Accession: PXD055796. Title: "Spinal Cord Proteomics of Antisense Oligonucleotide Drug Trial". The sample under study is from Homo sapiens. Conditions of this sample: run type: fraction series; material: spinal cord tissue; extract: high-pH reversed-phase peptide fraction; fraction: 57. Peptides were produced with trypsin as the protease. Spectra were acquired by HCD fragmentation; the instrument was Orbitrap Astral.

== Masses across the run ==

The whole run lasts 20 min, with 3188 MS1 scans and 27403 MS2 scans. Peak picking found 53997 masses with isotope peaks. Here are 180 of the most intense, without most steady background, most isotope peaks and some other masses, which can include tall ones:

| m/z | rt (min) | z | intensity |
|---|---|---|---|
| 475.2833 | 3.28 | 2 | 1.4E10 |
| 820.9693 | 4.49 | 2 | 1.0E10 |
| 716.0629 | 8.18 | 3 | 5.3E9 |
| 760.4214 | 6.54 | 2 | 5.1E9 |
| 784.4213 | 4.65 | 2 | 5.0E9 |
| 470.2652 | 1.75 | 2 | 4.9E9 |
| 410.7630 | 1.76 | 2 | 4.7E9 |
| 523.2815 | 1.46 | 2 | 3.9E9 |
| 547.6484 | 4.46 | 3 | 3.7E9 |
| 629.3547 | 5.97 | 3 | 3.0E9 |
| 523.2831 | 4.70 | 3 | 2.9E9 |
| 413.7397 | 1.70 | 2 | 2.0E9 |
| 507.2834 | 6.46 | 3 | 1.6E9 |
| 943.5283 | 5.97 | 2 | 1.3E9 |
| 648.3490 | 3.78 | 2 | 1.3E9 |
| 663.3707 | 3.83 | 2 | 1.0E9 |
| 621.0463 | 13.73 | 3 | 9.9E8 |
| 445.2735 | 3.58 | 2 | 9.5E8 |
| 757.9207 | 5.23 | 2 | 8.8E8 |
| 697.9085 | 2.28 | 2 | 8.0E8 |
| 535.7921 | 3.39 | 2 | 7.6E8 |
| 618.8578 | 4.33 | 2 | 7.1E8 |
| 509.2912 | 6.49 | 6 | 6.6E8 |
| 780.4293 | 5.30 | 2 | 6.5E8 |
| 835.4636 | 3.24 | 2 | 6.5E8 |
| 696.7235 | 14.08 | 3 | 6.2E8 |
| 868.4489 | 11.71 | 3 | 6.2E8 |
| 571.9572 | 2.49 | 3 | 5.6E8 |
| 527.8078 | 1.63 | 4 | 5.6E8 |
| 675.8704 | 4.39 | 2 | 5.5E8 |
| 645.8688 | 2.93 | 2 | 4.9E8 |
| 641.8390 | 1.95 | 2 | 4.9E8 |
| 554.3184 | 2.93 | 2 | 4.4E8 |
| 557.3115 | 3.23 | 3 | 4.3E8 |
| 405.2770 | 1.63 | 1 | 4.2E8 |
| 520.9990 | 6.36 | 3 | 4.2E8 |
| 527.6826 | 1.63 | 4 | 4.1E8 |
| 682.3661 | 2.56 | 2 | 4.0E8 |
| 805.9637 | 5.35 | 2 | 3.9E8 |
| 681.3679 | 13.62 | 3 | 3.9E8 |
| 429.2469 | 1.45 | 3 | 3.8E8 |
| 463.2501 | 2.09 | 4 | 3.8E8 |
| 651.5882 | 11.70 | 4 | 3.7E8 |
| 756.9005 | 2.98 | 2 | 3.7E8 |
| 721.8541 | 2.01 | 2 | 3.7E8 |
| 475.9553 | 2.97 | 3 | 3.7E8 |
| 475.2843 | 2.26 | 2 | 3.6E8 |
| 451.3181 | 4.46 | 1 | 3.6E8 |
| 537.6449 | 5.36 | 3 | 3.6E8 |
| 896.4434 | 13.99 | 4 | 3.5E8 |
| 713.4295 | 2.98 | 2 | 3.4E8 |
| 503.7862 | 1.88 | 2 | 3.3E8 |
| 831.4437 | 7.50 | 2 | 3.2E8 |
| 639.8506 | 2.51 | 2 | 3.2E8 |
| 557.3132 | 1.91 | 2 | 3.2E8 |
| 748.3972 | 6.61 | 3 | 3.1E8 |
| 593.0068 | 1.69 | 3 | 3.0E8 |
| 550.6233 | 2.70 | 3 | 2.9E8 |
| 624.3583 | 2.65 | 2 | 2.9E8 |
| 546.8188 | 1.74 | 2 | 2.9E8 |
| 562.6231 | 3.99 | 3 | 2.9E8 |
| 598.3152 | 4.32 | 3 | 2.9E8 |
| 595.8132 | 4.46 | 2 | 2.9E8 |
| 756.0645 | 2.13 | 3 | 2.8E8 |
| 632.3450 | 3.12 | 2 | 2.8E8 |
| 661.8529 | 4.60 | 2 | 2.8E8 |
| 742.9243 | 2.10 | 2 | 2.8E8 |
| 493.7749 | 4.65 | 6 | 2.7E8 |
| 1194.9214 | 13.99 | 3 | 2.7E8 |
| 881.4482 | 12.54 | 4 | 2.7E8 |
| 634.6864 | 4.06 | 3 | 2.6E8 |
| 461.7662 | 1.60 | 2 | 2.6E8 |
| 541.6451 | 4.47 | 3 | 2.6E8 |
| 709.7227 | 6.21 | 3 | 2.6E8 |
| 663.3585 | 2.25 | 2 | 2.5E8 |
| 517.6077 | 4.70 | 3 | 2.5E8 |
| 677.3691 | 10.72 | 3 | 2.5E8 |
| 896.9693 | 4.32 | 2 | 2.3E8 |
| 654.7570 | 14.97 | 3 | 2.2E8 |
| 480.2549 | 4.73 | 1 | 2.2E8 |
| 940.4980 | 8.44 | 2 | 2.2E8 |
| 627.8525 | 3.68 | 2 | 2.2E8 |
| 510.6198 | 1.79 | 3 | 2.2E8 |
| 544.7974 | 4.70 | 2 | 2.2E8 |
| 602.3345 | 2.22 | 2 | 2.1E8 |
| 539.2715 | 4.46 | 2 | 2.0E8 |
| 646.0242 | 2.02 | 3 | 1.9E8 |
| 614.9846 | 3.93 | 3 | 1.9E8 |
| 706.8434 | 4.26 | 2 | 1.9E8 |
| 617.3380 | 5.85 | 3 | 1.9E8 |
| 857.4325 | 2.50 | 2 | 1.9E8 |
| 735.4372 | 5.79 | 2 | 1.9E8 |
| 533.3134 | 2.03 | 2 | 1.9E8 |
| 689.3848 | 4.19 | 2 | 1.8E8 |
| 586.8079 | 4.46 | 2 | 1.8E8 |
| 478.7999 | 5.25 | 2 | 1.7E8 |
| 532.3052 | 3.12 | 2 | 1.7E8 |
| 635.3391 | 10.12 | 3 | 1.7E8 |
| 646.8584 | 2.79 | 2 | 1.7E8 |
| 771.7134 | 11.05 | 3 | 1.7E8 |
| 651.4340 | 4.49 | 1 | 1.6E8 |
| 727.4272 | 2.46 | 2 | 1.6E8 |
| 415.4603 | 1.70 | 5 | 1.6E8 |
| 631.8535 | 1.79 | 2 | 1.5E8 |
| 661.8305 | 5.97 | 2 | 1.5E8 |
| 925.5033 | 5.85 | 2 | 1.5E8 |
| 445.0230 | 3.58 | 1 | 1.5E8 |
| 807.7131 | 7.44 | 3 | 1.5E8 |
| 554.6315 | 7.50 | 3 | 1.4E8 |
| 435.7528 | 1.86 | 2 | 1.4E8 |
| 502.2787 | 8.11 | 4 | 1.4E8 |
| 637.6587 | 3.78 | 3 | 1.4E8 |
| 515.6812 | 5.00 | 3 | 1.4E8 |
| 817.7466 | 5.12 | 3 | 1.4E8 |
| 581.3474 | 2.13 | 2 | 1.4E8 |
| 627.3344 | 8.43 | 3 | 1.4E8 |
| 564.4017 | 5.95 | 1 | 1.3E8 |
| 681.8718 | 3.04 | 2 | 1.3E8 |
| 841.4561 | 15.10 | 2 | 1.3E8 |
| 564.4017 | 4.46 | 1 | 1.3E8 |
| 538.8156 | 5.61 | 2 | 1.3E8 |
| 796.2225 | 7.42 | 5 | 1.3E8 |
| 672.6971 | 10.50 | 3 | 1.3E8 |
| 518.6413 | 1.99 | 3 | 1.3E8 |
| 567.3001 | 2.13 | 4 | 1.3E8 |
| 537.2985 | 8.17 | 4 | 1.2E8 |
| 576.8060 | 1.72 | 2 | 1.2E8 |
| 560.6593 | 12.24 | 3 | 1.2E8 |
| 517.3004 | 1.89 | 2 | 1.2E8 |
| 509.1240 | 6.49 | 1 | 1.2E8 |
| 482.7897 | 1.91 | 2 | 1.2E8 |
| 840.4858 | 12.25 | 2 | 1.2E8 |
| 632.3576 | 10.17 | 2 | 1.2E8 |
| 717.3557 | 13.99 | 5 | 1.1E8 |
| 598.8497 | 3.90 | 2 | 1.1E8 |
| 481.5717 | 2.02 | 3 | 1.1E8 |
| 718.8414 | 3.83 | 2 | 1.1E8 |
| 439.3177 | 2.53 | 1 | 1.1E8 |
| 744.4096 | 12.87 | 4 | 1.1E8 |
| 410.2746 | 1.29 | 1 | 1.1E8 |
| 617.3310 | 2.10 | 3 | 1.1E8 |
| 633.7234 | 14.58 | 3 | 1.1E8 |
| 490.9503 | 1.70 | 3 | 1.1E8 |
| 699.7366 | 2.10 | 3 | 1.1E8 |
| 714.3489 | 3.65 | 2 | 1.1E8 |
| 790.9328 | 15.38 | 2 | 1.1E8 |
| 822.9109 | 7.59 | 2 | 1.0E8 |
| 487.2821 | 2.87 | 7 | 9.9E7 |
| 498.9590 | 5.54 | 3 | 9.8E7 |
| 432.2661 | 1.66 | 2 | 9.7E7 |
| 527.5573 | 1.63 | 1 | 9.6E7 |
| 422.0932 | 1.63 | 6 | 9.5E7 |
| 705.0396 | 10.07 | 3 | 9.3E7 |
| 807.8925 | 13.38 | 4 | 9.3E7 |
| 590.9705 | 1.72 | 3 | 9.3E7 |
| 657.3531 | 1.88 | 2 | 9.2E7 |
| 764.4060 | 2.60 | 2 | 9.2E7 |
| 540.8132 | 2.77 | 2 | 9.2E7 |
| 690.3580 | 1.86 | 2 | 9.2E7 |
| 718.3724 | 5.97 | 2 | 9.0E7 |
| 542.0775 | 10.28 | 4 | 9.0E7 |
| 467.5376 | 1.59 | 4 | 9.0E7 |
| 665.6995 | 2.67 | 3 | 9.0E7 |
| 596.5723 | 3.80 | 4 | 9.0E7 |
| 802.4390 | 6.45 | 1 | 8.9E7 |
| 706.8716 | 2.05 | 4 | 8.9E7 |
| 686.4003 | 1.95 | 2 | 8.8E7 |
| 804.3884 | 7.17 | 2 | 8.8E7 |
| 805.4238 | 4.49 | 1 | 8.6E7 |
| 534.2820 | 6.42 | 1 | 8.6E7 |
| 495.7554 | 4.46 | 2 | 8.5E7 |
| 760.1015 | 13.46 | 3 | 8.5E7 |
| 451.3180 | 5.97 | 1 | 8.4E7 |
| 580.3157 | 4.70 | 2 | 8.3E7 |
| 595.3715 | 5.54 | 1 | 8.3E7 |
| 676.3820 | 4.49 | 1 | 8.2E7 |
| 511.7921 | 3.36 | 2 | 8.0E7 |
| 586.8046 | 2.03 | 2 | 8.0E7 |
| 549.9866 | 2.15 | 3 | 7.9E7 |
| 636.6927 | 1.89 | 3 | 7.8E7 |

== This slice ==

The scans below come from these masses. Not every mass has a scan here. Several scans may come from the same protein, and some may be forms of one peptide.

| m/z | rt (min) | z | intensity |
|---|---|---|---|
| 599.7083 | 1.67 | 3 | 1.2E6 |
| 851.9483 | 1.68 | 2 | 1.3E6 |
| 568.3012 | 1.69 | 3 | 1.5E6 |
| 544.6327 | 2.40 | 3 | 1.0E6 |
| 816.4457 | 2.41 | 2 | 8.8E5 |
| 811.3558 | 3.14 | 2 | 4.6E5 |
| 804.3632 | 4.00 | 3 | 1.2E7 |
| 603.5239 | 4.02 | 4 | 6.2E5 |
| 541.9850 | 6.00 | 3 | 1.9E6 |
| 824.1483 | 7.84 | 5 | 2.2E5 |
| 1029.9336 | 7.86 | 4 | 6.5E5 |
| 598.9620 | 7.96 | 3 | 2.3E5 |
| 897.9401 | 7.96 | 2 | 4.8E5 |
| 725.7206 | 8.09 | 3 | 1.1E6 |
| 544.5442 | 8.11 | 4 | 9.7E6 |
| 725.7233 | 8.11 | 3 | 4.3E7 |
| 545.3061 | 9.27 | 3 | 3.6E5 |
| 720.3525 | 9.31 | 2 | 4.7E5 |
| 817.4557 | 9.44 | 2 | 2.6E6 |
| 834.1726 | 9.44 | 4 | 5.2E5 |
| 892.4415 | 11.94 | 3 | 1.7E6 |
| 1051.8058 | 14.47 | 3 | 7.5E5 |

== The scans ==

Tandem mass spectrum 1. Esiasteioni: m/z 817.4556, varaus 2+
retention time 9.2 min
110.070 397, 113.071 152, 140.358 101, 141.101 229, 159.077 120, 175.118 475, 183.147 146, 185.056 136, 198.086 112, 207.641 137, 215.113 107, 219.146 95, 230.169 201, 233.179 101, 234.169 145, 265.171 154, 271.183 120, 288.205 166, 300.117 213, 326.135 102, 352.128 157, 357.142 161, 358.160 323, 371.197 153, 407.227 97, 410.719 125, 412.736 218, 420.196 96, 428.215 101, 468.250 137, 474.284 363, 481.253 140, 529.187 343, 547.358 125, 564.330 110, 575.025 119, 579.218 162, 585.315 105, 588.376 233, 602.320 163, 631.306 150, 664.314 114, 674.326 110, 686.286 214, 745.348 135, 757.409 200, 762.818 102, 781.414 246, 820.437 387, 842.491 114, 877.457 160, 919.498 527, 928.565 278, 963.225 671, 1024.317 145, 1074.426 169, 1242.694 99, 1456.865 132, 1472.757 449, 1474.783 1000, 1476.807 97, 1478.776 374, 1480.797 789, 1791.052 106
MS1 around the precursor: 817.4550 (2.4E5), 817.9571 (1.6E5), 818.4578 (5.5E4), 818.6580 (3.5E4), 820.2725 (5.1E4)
Fragment ions: [(175.118, "y1"), (288.205, "y2"), (602.320, "y6"), (820.437, "b5"), (919.498, "b6"), (564.330, "a3")]
Interpretation: [+304.2071]-SAEDLVLEGAGLR
Chance of being right: 60%

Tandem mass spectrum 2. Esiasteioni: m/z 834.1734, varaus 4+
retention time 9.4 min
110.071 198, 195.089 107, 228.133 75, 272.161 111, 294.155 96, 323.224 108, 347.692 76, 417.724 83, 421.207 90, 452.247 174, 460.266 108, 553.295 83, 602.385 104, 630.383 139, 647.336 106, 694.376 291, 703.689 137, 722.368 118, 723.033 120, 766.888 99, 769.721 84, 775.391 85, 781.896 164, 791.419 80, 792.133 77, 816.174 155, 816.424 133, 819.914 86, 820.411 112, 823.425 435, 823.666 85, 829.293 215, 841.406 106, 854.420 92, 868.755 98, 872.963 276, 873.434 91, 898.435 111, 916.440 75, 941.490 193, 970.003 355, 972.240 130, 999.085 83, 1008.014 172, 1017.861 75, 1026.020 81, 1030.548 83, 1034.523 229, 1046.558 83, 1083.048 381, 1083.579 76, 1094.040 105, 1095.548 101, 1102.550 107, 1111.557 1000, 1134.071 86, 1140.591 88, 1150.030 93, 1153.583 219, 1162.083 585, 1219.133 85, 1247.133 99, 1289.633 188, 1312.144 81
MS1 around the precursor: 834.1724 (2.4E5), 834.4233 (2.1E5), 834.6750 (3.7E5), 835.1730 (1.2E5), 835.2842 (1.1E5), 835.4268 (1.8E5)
Fragment ions: [(1289.633, "y11"), (766.888, "y13++"), (823.425, "y14++"), (872.963, "y15++"), (941.490, "y16++"), (970.003, "y17++"), (1034.523, "y18++"), (1083.048, "y19++"), (722.368, "y19+++"), (1111.557, "y20++"), (1162.083, "y21++"), (1247.133, "y23++"), (452.247, "b1"), (694.376, "b3"), (841.406, "b4"), (898.435, "b5"), (1026.020, "y18-NH3++"), (1102.550, "y20-H2O++"), (1312.144, "y24-NH3++"), (195.089, "internal GH"), (272.161, "internal GIT"), (294.155, "internal GHV"), (110.071, "immonium H")]
Interpretation: [+304.2071]-M[+15.9949]LEM[+15.9949]GITGPEGHVLSRPEELEAEAVFR
Chance of being right: 99%

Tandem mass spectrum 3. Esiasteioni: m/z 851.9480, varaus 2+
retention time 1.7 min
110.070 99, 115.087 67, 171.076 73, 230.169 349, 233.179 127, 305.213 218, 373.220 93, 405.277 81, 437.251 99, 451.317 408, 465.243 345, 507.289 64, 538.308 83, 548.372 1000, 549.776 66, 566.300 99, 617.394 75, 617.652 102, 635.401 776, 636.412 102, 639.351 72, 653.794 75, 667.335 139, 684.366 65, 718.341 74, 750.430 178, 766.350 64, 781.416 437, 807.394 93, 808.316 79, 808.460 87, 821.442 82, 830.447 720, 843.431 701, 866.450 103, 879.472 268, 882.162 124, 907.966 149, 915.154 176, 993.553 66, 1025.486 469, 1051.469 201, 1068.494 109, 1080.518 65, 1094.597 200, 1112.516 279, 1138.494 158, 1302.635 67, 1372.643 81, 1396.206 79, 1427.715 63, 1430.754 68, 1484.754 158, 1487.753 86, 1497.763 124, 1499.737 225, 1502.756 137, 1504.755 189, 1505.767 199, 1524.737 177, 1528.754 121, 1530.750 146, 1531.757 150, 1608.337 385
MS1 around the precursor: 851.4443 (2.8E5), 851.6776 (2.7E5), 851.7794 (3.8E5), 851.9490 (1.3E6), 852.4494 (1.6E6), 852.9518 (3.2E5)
Fragment ions: [(451.317, "y1"), (548.372, "y2"), (635.401, "y3"), (750.430, "y4"), (879.472, "y5"), (465.243, "b1"), (566.300, "b2"), (667.335, "b3"), (617.394, "y3-H2O"), (437.251, "a1"), (639.351, "a3"), (305.213, "tag ion")]
Interpretation: [+304.2071]-C[+57.0215]TTREDSPK[+304.2071] selected as M+1
Chance of being right: 90%

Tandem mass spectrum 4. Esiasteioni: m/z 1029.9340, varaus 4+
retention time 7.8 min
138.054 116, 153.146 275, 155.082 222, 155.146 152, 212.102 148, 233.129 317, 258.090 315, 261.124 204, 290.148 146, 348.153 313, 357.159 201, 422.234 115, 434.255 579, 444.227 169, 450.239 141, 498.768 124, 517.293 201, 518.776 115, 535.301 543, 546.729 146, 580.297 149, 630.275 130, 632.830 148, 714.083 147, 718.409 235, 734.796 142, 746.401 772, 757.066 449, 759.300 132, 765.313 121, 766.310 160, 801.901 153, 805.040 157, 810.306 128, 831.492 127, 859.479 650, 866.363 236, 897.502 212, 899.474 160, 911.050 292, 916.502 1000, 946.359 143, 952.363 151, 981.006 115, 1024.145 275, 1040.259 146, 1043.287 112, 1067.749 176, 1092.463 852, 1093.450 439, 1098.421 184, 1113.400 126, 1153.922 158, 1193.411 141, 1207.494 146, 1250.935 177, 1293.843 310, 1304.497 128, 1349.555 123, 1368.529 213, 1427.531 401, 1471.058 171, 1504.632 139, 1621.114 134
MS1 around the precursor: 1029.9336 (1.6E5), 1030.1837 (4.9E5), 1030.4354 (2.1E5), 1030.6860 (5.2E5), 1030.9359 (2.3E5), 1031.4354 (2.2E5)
Fragment ions: [(765.313, "y6"), (866.363, "y7"), (1092.463, "y9"), (546.729, "y9++"), (1207.494, "y10"), (734.796, "y12++"), (1427.531, "y24++"), (1471.058, "y25++"), (1067.749, "y27+++"), (434.255, "b1"), (535.301, "b2"), (746.401, "b4"), (859.479, "b5"), (916.502, "b6"), (1621.114, "y28-NH3++"), (517.293, "b2-H2O"), (899.474, "b6-NH3"), (1504.632, "b24-NH3++"), (718.409, "a4"), (831.492, "a5"), (155.082, "internal GP"), (212.102, "internal PN"), (233.129, "internal PY-CO"), (258.090, "internal PC[+57.0215]"), (261.124, "internal PY"), (348.153, "internal PYS"), (357.159, "internal PC[+57.0215]V"), (444.227, "internal VLC[+57.0215]A"), (630.275, "internal PC[+57.0215]VLC[+57.0215]")]
Interpretation: [+304.2071]-ETPNLGPYSPC[+57.0215]VLC[+57.0215]AC[+57.0215]N[+0.9840]GHSETC[+57.0215]DPETGVC[+57.0215]NC[+57.0215]R
Chance of being right: 75%

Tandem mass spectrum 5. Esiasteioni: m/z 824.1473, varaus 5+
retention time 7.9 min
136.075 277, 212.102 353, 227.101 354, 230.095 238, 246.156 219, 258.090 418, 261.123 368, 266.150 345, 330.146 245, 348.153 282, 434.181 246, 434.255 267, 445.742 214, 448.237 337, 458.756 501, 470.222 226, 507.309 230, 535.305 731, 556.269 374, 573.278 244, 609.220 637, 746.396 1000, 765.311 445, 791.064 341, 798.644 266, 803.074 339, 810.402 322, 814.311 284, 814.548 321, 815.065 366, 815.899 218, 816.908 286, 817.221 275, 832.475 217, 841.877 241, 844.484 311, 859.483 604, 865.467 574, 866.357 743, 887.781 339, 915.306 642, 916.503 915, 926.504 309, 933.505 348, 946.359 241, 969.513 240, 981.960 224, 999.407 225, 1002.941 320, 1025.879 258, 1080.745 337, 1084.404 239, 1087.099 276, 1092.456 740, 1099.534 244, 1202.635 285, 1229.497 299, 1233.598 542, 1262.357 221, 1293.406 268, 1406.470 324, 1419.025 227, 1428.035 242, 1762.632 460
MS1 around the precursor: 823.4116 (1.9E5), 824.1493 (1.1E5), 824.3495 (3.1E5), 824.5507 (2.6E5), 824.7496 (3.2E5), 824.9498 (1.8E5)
Fragment ions: [(609.220, "y4"), (765.311, "y6"), (866.357, "y7"), (1092.456, "y9"), (434.255, "b1"), (535.305, "b2"), (746.396, "b4"), (859.483, "b5"), (916.503, "b6"), (1419.025, "y24-NH3++"), (507.309, "a2"), (330.146, "internal PYS-H2O"), (348.153, "internal PYS"), (136.075, "immonium Y")]
Interpretation: [+304.2071]-ETPNLGPYSPC[+57.0215]VLC[+57.0215]AC[+57.0215]N[+0.9840]GHSETC[+57.0215]DPETGVC[+57.0215]NC[+57.0215]R
Chance of being right: 40%

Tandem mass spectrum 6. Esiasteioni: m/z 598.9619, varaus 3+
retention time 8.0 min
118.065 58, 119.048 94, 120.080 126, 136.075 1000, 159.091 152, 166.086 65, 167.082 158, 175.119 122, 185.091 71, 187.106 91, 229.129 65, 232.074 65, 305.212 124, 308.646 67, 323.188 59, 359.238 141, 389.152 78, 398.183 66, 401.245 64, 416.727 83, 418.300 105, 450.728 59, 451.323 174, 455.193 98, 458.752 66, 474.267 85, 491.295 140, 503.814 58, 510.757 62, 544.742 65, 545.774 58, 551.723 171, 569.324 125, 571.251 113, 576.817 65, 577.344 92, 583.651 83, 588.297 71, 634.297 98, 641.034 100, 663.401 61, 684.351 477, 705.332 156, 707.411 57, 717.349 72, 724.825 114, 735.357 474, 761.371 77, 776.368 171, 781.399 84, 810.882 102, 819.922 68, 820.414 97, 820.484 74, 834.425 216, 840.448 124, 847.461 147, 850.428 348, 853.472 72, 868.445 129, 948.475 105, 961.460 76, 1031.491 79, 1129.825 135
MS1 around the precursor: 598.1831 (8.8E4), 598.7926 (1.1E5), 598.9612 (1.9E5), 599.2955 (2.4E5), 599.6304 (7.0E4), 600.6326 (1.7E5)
Fragment ions: [(175.119, "y1"), (359.238, "y3"), (474.267, "y4"), (634.297, "y5"), (705.332, "y6"), (776.368, "y7"), (961.460, "y9"), (491.295, "b1"), (735.357, "b3"), (834.425, "b4"), (948.475, "b5"), (229.129, "y2-NH3"), (308.646, "y5-H2O++"), (717.349, "b3-H2O"), (159.091, "immonium W"), (305.212, "tag ion")]
Interpretation: [+304.2071]-WEDVNAAAC[+57.0215]DLAR
Chance of being right: 99%

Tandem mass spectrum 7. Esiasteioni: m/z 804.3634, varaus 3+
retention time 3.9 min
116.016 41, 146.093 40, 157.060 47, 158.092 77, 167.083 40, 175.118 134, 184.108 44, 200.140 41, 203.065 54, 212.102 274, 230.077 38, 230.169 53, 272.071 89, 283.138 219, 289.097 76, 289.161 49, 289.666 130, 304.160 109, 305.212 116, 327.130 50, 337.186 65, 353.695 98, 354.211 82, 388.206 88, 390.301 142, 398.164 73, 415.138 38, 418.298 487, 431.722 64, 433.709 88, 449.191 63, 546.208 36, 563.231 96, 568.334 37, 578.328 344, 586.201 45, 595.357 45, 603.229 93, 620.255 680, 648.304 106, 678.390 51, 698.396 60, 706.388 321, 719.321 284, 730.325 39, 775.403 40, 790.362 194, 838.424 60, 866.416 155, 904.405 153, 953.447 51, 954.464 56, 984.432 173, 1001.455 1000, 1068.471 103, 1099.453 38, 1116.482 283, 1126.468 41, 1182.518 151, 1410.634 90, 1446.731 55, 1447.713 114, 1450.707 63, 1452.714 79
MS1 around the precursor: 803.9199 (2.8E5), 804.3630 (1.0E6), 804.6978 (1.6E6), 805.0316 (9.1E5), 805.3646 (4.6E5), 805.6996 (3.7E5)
Fragment ions: [(175.118, "y1"), (289.161, "y2"), (449.191, "y3"), (563.231, "y4"), (620.255, "y5"), (719.321, "y6"), (790.362, "y7"), (904.405, "y8"), (1001.455, "y9"), (1116.482, "y10"), (418.298, "b1"), (578.328, "b2"), (706.388, "b3"), (866.416, "b4"), (953.447, "b5"), (1068.471, "b6"), (1182.518, "b7"), (1410.634, "b9"), (158.092, "y1-NH3"), (546.208, "y4-NH3"), (603.229, "y5-NH3"), (984.432, "y9-NH3"), (1099.453, "y10-NH3"), (390.301, "a1"), (678.390, "a3"), (838.424, "a4"), (184.108, "internal PN-CO"), (203.065, "internal SD"), (212.102, "internal PN"), (230.077, "internal DN"), (283.138, "internal PNA"), (289.097, "internal C[+57.0215]Q"), (327.130, "internal DPN"), (398.164, "internal DPNA"), (305.212, "tag ion")]
Interpretation: [+304.2071]-LC[+57.0215]QC[+57.0215]SDNIDPNAVGNC[+57.0215]NR
Chance of being right: 99%

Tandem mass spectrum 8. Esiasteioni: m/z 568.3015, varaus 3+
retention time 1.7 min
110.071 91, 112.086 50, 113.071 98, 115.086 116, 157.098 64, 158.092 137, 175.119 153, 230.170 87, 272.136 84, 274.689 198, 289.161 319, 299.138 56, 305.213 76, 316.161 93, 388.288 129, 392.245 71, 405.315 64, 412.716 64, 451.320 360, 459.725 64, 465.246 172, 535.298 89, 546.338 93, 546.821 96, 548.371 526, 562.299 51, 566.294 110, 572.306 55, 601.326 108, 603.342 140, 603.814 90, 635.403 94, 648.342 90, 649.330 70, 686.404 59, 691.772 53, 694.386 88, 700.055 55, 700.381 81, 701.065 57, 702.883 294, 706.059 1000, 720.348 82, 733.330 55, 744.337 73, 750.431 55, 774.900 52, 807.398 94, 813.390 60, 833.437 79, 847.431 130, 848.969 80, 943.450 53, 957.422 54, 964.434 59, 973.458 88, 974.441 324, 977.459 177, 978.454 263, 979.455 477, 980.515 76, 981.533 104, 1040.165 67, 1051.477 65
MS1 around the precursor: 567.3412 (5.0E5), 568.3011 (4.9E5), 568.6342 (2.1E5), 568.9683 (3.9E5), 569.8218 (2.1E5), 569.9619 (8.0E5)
Fragment ions: [(451.320, "y1"), (548.371, "y2"), (274.689, "y2++"), (635.403, "y3"), (750.431, "y4"), (465.246, "b1"), (566.294, "b2"), (649.330, "b3-H2O"), (562.299, "p-NH3+++"), (112.086, "immonium R-NH3"), (305.213, "tag ion")]
Interpretation: [+304.2071]-C[+57.0215]TTREDSPK[+304.2071] selected as M+1
Chance of being right: 90%

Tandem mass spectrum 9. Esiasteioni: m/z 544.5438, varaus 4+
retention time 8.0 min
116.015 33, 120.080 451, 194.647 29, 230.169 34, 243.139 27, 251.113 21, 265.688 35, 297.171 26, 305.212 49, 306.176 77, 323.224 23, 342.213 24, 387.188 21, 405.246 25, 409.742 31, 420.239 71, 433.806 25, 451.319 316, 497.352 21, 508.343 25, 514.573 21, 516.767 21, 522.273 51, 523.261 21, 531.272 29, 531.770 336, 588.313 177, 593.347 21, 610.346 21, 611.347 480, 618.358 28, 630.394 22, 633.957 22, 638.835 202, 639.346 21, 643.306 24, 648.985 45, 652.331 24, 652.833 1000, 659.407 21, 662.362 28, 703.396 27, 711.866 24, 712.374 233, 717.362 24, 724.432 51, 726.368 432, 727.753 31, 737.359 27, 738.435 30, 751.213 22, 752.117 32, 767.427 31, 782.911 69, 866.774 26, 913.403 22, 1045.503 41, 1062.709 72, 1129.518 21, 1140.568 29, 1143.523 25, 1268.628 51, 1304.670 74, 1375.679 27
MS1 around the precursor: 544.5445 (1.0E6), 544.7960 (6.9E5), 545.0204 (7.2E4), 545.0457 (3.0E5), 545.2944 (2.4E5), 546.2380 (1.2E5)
Fragment ions: [(451.319, "y1"), (611.347, "y2"), (306.176, "y2++"), (724.432, "y3"), (420.239, "b1"), (662.362, "b3"), (409.742, "b4++"), (531.770, "b6++"), (588.313, "b7++"), (1304.670, "b8"), (652.833, "b8++"), (726.368, "b9++"), (782.911, "b10++"), (1045.503, "b6-NH3"), (523.261, "b6-NH3++"), (717.362, "b9-H2O++"), (120.080, "immonium F"), (305.212, "tag ion")]
Interpretation: [+304.2071]-DIEREDIEFIC[+57.0215]K[+304.2071]
Chance of being right: 99%

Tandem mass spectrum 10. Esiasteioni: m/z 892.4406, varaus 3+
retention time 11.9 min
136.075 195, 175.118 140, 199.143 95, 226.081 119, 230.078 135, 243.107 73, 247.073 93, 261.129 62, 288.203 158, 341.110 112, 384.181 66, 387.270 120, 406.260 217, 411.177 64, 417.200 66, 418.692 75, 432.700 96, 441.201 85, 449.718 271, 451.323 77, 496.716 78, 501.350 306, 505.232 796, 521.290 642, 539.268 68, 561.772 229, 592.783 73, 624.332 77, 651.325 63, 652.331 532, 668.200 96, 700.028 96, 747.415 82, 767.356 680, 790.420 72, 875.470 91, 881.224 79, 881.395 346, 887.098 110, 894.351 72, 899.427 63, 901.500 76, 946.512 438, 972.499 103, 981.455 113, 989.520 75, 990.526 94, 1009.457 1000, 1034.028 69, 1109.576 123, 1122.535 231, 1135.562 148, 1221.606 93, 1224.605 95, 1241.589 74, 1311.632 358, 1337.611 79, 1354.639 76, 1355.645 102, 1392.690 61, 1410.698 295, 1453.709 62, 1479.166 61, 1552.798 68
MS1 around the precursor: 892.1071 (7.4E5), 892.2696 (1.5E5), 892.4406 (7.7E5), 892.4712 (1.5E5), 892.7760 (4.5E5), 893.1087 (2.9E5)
Fragment ions: [(175.118, "y1"), (288.203, "y2"), (387.270, "y3"), (989.520, "y8"), (1354.639, "y11"), (1453.709, "y12"), (1552.798, "y13"), (406.260, "b1"), (521.290, "b2"), (652.331, "b3"), (767.356, "b4"), (881.395, "b5"), (1009.457, "b6"), (1122.535, "b7"), (1221.606, "b8"), (972.499, "y8-NH3"), (1135.562, "y9-NH3"), (1337.611, "y11-NH3"), (1241.589, "b19-H2O++"), (624.332, "a3"), (199.143, "internal VV"), (230.078, "internal DN"), (243.107, "internal NQ"), (247.073, "internal DM"), (136.075, "immonium Y"), (990.526, "y8 M+1"), (1355.645, "y11 M+1")]
Interpretation: [+304.2071]-TDMDNQIVVSDYAQ[+0.9840]MDRVLR selected as M+1
Chance of being right: 90%

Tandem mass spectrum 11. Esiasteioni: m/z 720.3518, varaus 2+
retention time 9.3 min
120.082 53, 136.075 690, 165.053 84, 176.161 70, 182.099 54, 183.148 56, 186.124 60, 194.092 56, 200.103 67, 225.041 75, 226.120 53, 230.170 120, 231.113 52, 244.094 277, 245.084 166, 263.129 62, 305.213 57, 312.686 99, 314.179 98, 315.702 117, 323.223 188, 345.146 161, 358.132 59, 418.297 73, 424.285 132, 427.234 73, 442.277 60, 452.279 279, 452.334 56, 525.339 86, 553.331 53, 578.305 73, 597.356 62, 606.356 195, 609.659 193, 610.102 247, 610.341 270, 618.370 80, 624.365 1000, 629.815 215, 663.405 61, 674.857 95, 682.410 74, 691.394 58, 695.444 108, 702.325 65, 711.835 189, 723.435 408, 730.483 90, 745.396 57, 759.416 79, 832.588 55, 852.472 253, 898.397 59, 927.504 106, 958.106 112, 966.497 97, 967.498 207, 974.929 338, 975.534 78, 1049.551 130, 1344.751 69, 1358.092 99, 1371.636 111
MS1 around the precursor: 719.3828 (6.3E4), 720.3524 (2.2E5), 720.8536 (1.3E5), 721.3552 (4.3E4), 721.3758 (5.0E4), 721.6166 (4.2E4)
Fragment ions: [(345.146, "y2"), (452.279, "b1"), (553.331, "b2"), (624.365, "b3"), (723.435, "b4"), (852.472, "b5"), (967.498, "b6"), (606.356, "b3-H2O"), (424.285, "a1"), (525.339, "a2"), (711.835, "p-NH3++"), (244.094, "internal DQ"), (120.082, "immonium F"), (136.075, "immonium Y"), (305.213, "tag ion")]
Interpretation: [+304.2071]-FTAVEDQYY
Chance of being right: 99%

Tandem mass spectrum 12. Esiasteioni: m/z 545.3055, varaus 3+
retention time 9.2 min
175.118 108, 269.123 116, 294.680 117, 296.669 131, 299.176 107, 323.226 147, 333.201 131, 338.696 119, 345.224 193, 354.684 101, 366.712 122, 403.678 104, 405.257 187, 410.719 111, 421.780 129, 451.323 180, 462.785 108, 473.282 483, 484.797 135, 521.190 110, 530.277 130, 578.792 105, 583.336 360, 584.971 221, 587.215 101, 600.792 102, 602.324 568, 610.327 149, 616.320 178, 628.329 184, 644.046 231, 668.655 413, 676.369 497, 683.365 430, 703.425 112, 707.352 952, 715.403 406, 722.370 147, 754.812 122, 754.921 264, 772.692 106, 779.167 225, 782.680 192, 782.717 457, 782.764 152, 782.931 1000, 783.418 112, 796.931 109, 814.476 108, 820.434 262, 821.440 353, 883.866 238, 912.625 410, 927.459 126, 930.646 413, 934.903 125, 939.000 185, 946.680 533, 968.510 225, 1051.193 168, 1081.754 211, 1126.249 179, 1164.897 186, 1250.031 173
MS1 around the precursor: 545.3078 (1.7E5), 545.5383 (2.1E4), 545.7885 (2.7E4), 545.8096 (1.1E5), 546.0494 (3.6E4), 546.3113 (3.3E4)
Fragment ions: [(175.118, "y1"), (345.224, "y3"), (473.282, "y5"), (602.324, "y6"), (715.403, "y7"), (814.476, "y8"), (707.352, "b4"), (820.434, "b5")]
Interpretation: [+304.2071]-SAEDLVLEGAGLR
Chance of being right: 99%

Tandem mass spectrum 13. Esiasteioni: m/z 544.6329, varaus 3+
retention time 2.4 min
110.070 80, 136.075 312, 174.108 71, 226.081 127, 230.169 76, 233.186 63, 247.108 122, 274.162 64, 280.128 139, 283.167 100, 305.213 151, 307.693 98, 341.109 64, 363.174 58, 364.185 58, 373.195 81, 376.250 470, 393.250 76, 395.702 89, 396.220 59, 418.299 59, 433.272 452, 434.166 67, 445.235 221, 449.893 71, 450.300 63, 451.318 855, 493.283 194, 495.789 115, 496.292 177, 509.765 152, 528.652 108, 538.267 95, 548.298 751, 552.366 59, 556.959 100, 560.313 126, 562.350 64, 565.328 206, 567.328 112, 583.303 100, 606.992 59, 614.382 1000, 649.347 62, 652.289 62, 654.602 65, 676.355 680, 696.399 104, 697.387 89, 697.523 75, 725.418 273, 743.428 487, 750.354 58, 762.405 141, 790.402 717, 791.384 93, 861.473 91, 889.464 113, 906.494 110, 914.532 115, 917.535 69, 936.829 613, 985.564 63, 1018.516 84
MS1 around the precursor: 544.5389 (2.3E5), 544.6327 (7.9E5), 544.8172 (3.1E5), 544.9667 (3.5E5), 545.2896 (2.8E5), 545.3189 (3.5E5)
Fragment ions: [(451.318, "y1"), (614.382, "y2"), (307.693, "y2++"), (743.428, "y3"), (376.250, "b1"), (433.272, "b2"), (548.298, "b3"), (676.355, "b4"), (790.402, "b5"), (889.464, "b6"), (1018.516, "b7"), (725.418, "y3-H2O"), (762.405, "a5"), (861.473, "a6"), (136.075, "immonium Y"), (305.213, "tag ion")]
Interpretation: [+304.2071]-AGDQNVEYK[+304.2071]
Chance of being right: 99%

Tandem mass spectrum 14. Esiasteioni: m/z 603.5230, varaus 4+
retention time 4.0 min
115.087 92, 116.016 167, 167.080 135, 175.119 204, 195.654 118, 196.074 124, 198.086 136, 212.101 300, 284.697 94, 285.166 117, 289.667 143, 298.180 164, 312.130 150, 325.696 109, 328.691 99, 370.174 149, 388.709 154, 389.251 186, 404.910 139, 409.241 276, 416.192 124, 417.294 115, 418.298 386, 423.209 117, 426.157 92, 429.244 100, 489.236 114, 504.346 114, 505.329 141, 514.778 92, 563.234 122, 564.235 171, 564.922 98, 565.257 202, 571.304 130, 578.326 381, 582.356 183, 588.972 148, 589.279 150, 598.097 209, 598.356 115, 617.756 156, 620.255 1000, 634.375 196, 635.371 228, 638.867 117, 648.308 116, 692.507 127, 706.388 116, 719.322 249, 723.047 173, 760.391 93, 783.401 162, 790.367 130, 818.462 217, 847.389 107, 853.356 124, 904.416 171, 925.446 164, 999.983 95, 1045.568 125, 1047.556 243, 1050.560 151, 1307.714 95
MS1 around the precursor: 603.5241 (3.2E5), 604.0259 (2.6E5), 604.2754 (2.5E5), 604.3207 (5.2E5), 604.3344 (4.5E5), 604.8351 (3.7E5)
The same neutral mass as scan 7, in a different charge state and at about the same time. Shared peaks include scan 7's b2, b3, y1, y4, y5, y6, y7 and y8.
Fragment ions: [(175.119, "y1"), (563.234, "y4"), (620.255, "y5"), (719.322, "y6"), (790.367, "y7"), (904.416, "y8"), (853.356, "y15++"), (418.298, "b1"), (578.326, "b2"), (706.388, "b3")]
Interpretation: [+304.2071]-LC[+57.0215]QC[+57.0215]SDNIDPNAVGNC[+57.0215]NR
Chance of being right: 99%

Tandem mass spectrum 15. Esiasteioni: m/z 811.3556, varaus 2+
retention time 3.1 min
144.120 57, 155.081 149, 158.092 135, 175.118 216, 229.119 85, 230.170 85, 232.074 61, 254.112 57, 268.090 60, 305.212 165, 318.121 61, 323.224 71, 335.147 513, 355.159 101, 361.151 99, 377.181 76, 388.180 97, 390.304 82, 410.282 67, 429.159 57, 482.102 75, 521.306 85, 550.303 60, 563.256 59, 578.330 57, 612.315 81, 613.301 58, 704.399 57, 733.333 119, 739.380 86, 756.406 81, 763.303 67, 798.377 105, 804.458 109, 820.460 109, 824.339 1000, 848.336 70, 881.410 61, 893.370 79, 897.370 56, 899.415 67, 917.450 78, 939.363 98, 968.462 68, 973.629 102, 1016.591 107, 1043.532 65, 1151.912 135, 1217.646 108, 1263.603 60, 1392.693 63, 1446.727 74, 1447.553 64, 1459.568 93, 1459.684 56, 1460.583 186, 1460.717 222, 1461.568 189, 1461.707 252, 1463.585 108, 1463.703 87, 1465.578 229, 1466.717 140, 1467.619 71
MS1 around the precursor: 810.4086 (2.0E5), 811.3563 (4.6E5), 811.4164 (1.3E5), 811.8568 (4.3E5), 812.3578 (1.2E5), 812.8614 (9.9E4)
Fragment ions: [(175.118, "y1"), (335.147, "y2"), (563.256, "y4"), (824.339, "y6"), (939.363, "y7"), (612.315, "b2"), (798.377, "b4"), (899.415, "b5"), (158.092, "y1-NH3"), (318.121, "y2-NH3"), (881.410, "b5-H2O"), (361.151, "internal TC[+57.0215]V"), (305.212, "tag ion")]
Interpretation: [+304.2071]-FC[+57.0215]AN[+0.9840]TC[+57.0215]VEC[+57.0215]R
Chance of being right: 99%

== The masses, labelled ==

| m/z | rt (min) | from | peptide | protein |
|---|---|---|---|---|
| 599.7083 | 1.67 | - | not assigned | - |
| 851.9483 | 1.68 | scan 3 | [+304.2071]-C[+57.0215]TTREDSPK[+304.2071] selected as M+1 | FHL1 |
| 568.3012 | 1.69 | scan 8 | [+304.2071]-C[+57.0215]TTREDSPK[+304.2071] selected as M+1 | FHL1 |
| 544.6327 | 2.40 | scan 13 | [+304.2071]-AGDQNVEYK[+304.2071] | FHL1 |
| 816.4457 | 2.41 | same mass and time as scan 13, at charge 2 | [+304.2071]-AGDQNVEYK[+304.2071] | FHL1 |
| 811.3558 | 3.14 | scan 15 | [+304.2071]-FC[+57.0215]AN[+0.9840]TC[+57.0215]VEC[+57.0215]R | FHL1 |
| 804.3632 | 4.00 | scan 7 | [+304.2071]-LC[+57.0215]QC[+57.0215]SDNIDPNAVGNC[+57.0215]NR | LAMC1 |
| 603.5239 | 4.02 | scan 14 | [+304.2071]-LC[+57.0215]QC[+57.0215]SDNIDPNAVGNC[+57.0215]NR | LAMC1 |
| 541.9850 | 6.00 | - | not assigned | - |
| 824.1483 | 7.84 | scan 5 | [+304.2071]-ETPNLGPYSPC[+57.0215]VLC[+57.0215]AC[+57.0215]N[+0.9840]GHSETC[+57.0215]DPETGVC[+57.0215]NC[+57.0215]R (only a guess) | LAMC1, if the peptide is right |
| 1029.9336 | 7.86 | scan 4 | [+304.2071]-ETPNLGPYSPC[+57.0215]VLC[+57.0215]AC[+57.0215]N[+0.9840]GHSETC[+57.0215]DPETGVC[+57.0215]NC[+57.0215]R (uncertain) | LAMC1, if the peptide is right |
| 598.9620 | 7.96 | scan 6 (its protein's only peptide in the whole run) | [+304.2071]-WEDVNAAAC[+57.0215]DLAR | BHMT2 (rests on one peptide) |
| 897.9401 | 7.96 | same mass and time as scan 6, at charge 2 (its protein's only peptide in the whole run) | [+304.2071]-WEDVNAAAC[+57.0215]DLAR | BHMT2 (rests on one peptide) |
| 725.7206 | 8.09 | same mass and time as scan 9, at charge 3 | [+304.2071]-DIEREDIEFIC[+57.0215]K[+304.2071] | CCT4 |
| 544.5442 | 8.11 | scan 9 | [+304.2071]-DIEREDIEFIC[+57.0215]K[+304.2071] | CCT4 |
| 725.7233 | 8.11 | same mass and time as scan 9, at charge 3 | [+304.2071]-DIEREDIEFIC[+57.0215]K[+304.2071] | CCT4 |
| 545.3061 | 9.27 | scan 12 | [+304.2071]-SAEDLVLEGAGLR | LAMC1 |
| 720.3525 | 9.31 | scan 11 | [+304.2071]-FTAVEDQYY | FHL1 |
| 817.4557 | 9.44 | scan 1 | [+304.2071]-SAEDLVLEGAGLR (uncertain) | LAMC1, if the peptide is right |
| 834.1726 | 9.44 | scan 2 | [+304.2071]-M[+15.9949]LEM[+15.9949]GITGPEGHVLSRPEELEAEAVFR | DPYSL3 |
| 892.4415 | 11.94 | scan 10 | [+304.2071]-TDMDNQIVVSDYAQ[+0.9840]MDRVLR selected as M+1 | CCT4 |
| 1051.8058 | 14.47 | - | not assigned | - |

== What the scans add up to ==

- Scans 3, 8, 11, 13 and 15: 4 peptides of Four and a half LIM domains protein 1 (FHL1, Q13642). These scans cover residues 35-44, 92-100, 110-118 and 200-208 of its 323 residues.
- Scans 7, 12 and 14: 2 peptides of Laminin subunit gamma-1 (LAMC1, P11047). These scans cover residues 591-603 and 827-844 of its 1609 residues. Scans 1, 4 and 5 may belong here too.
- Scans 9 and 10: 2 peptides of T-complex protein 1 subunit delta (CCT4, P50991). These scans cover residues 258-277 and 327-338 of its 539 residues.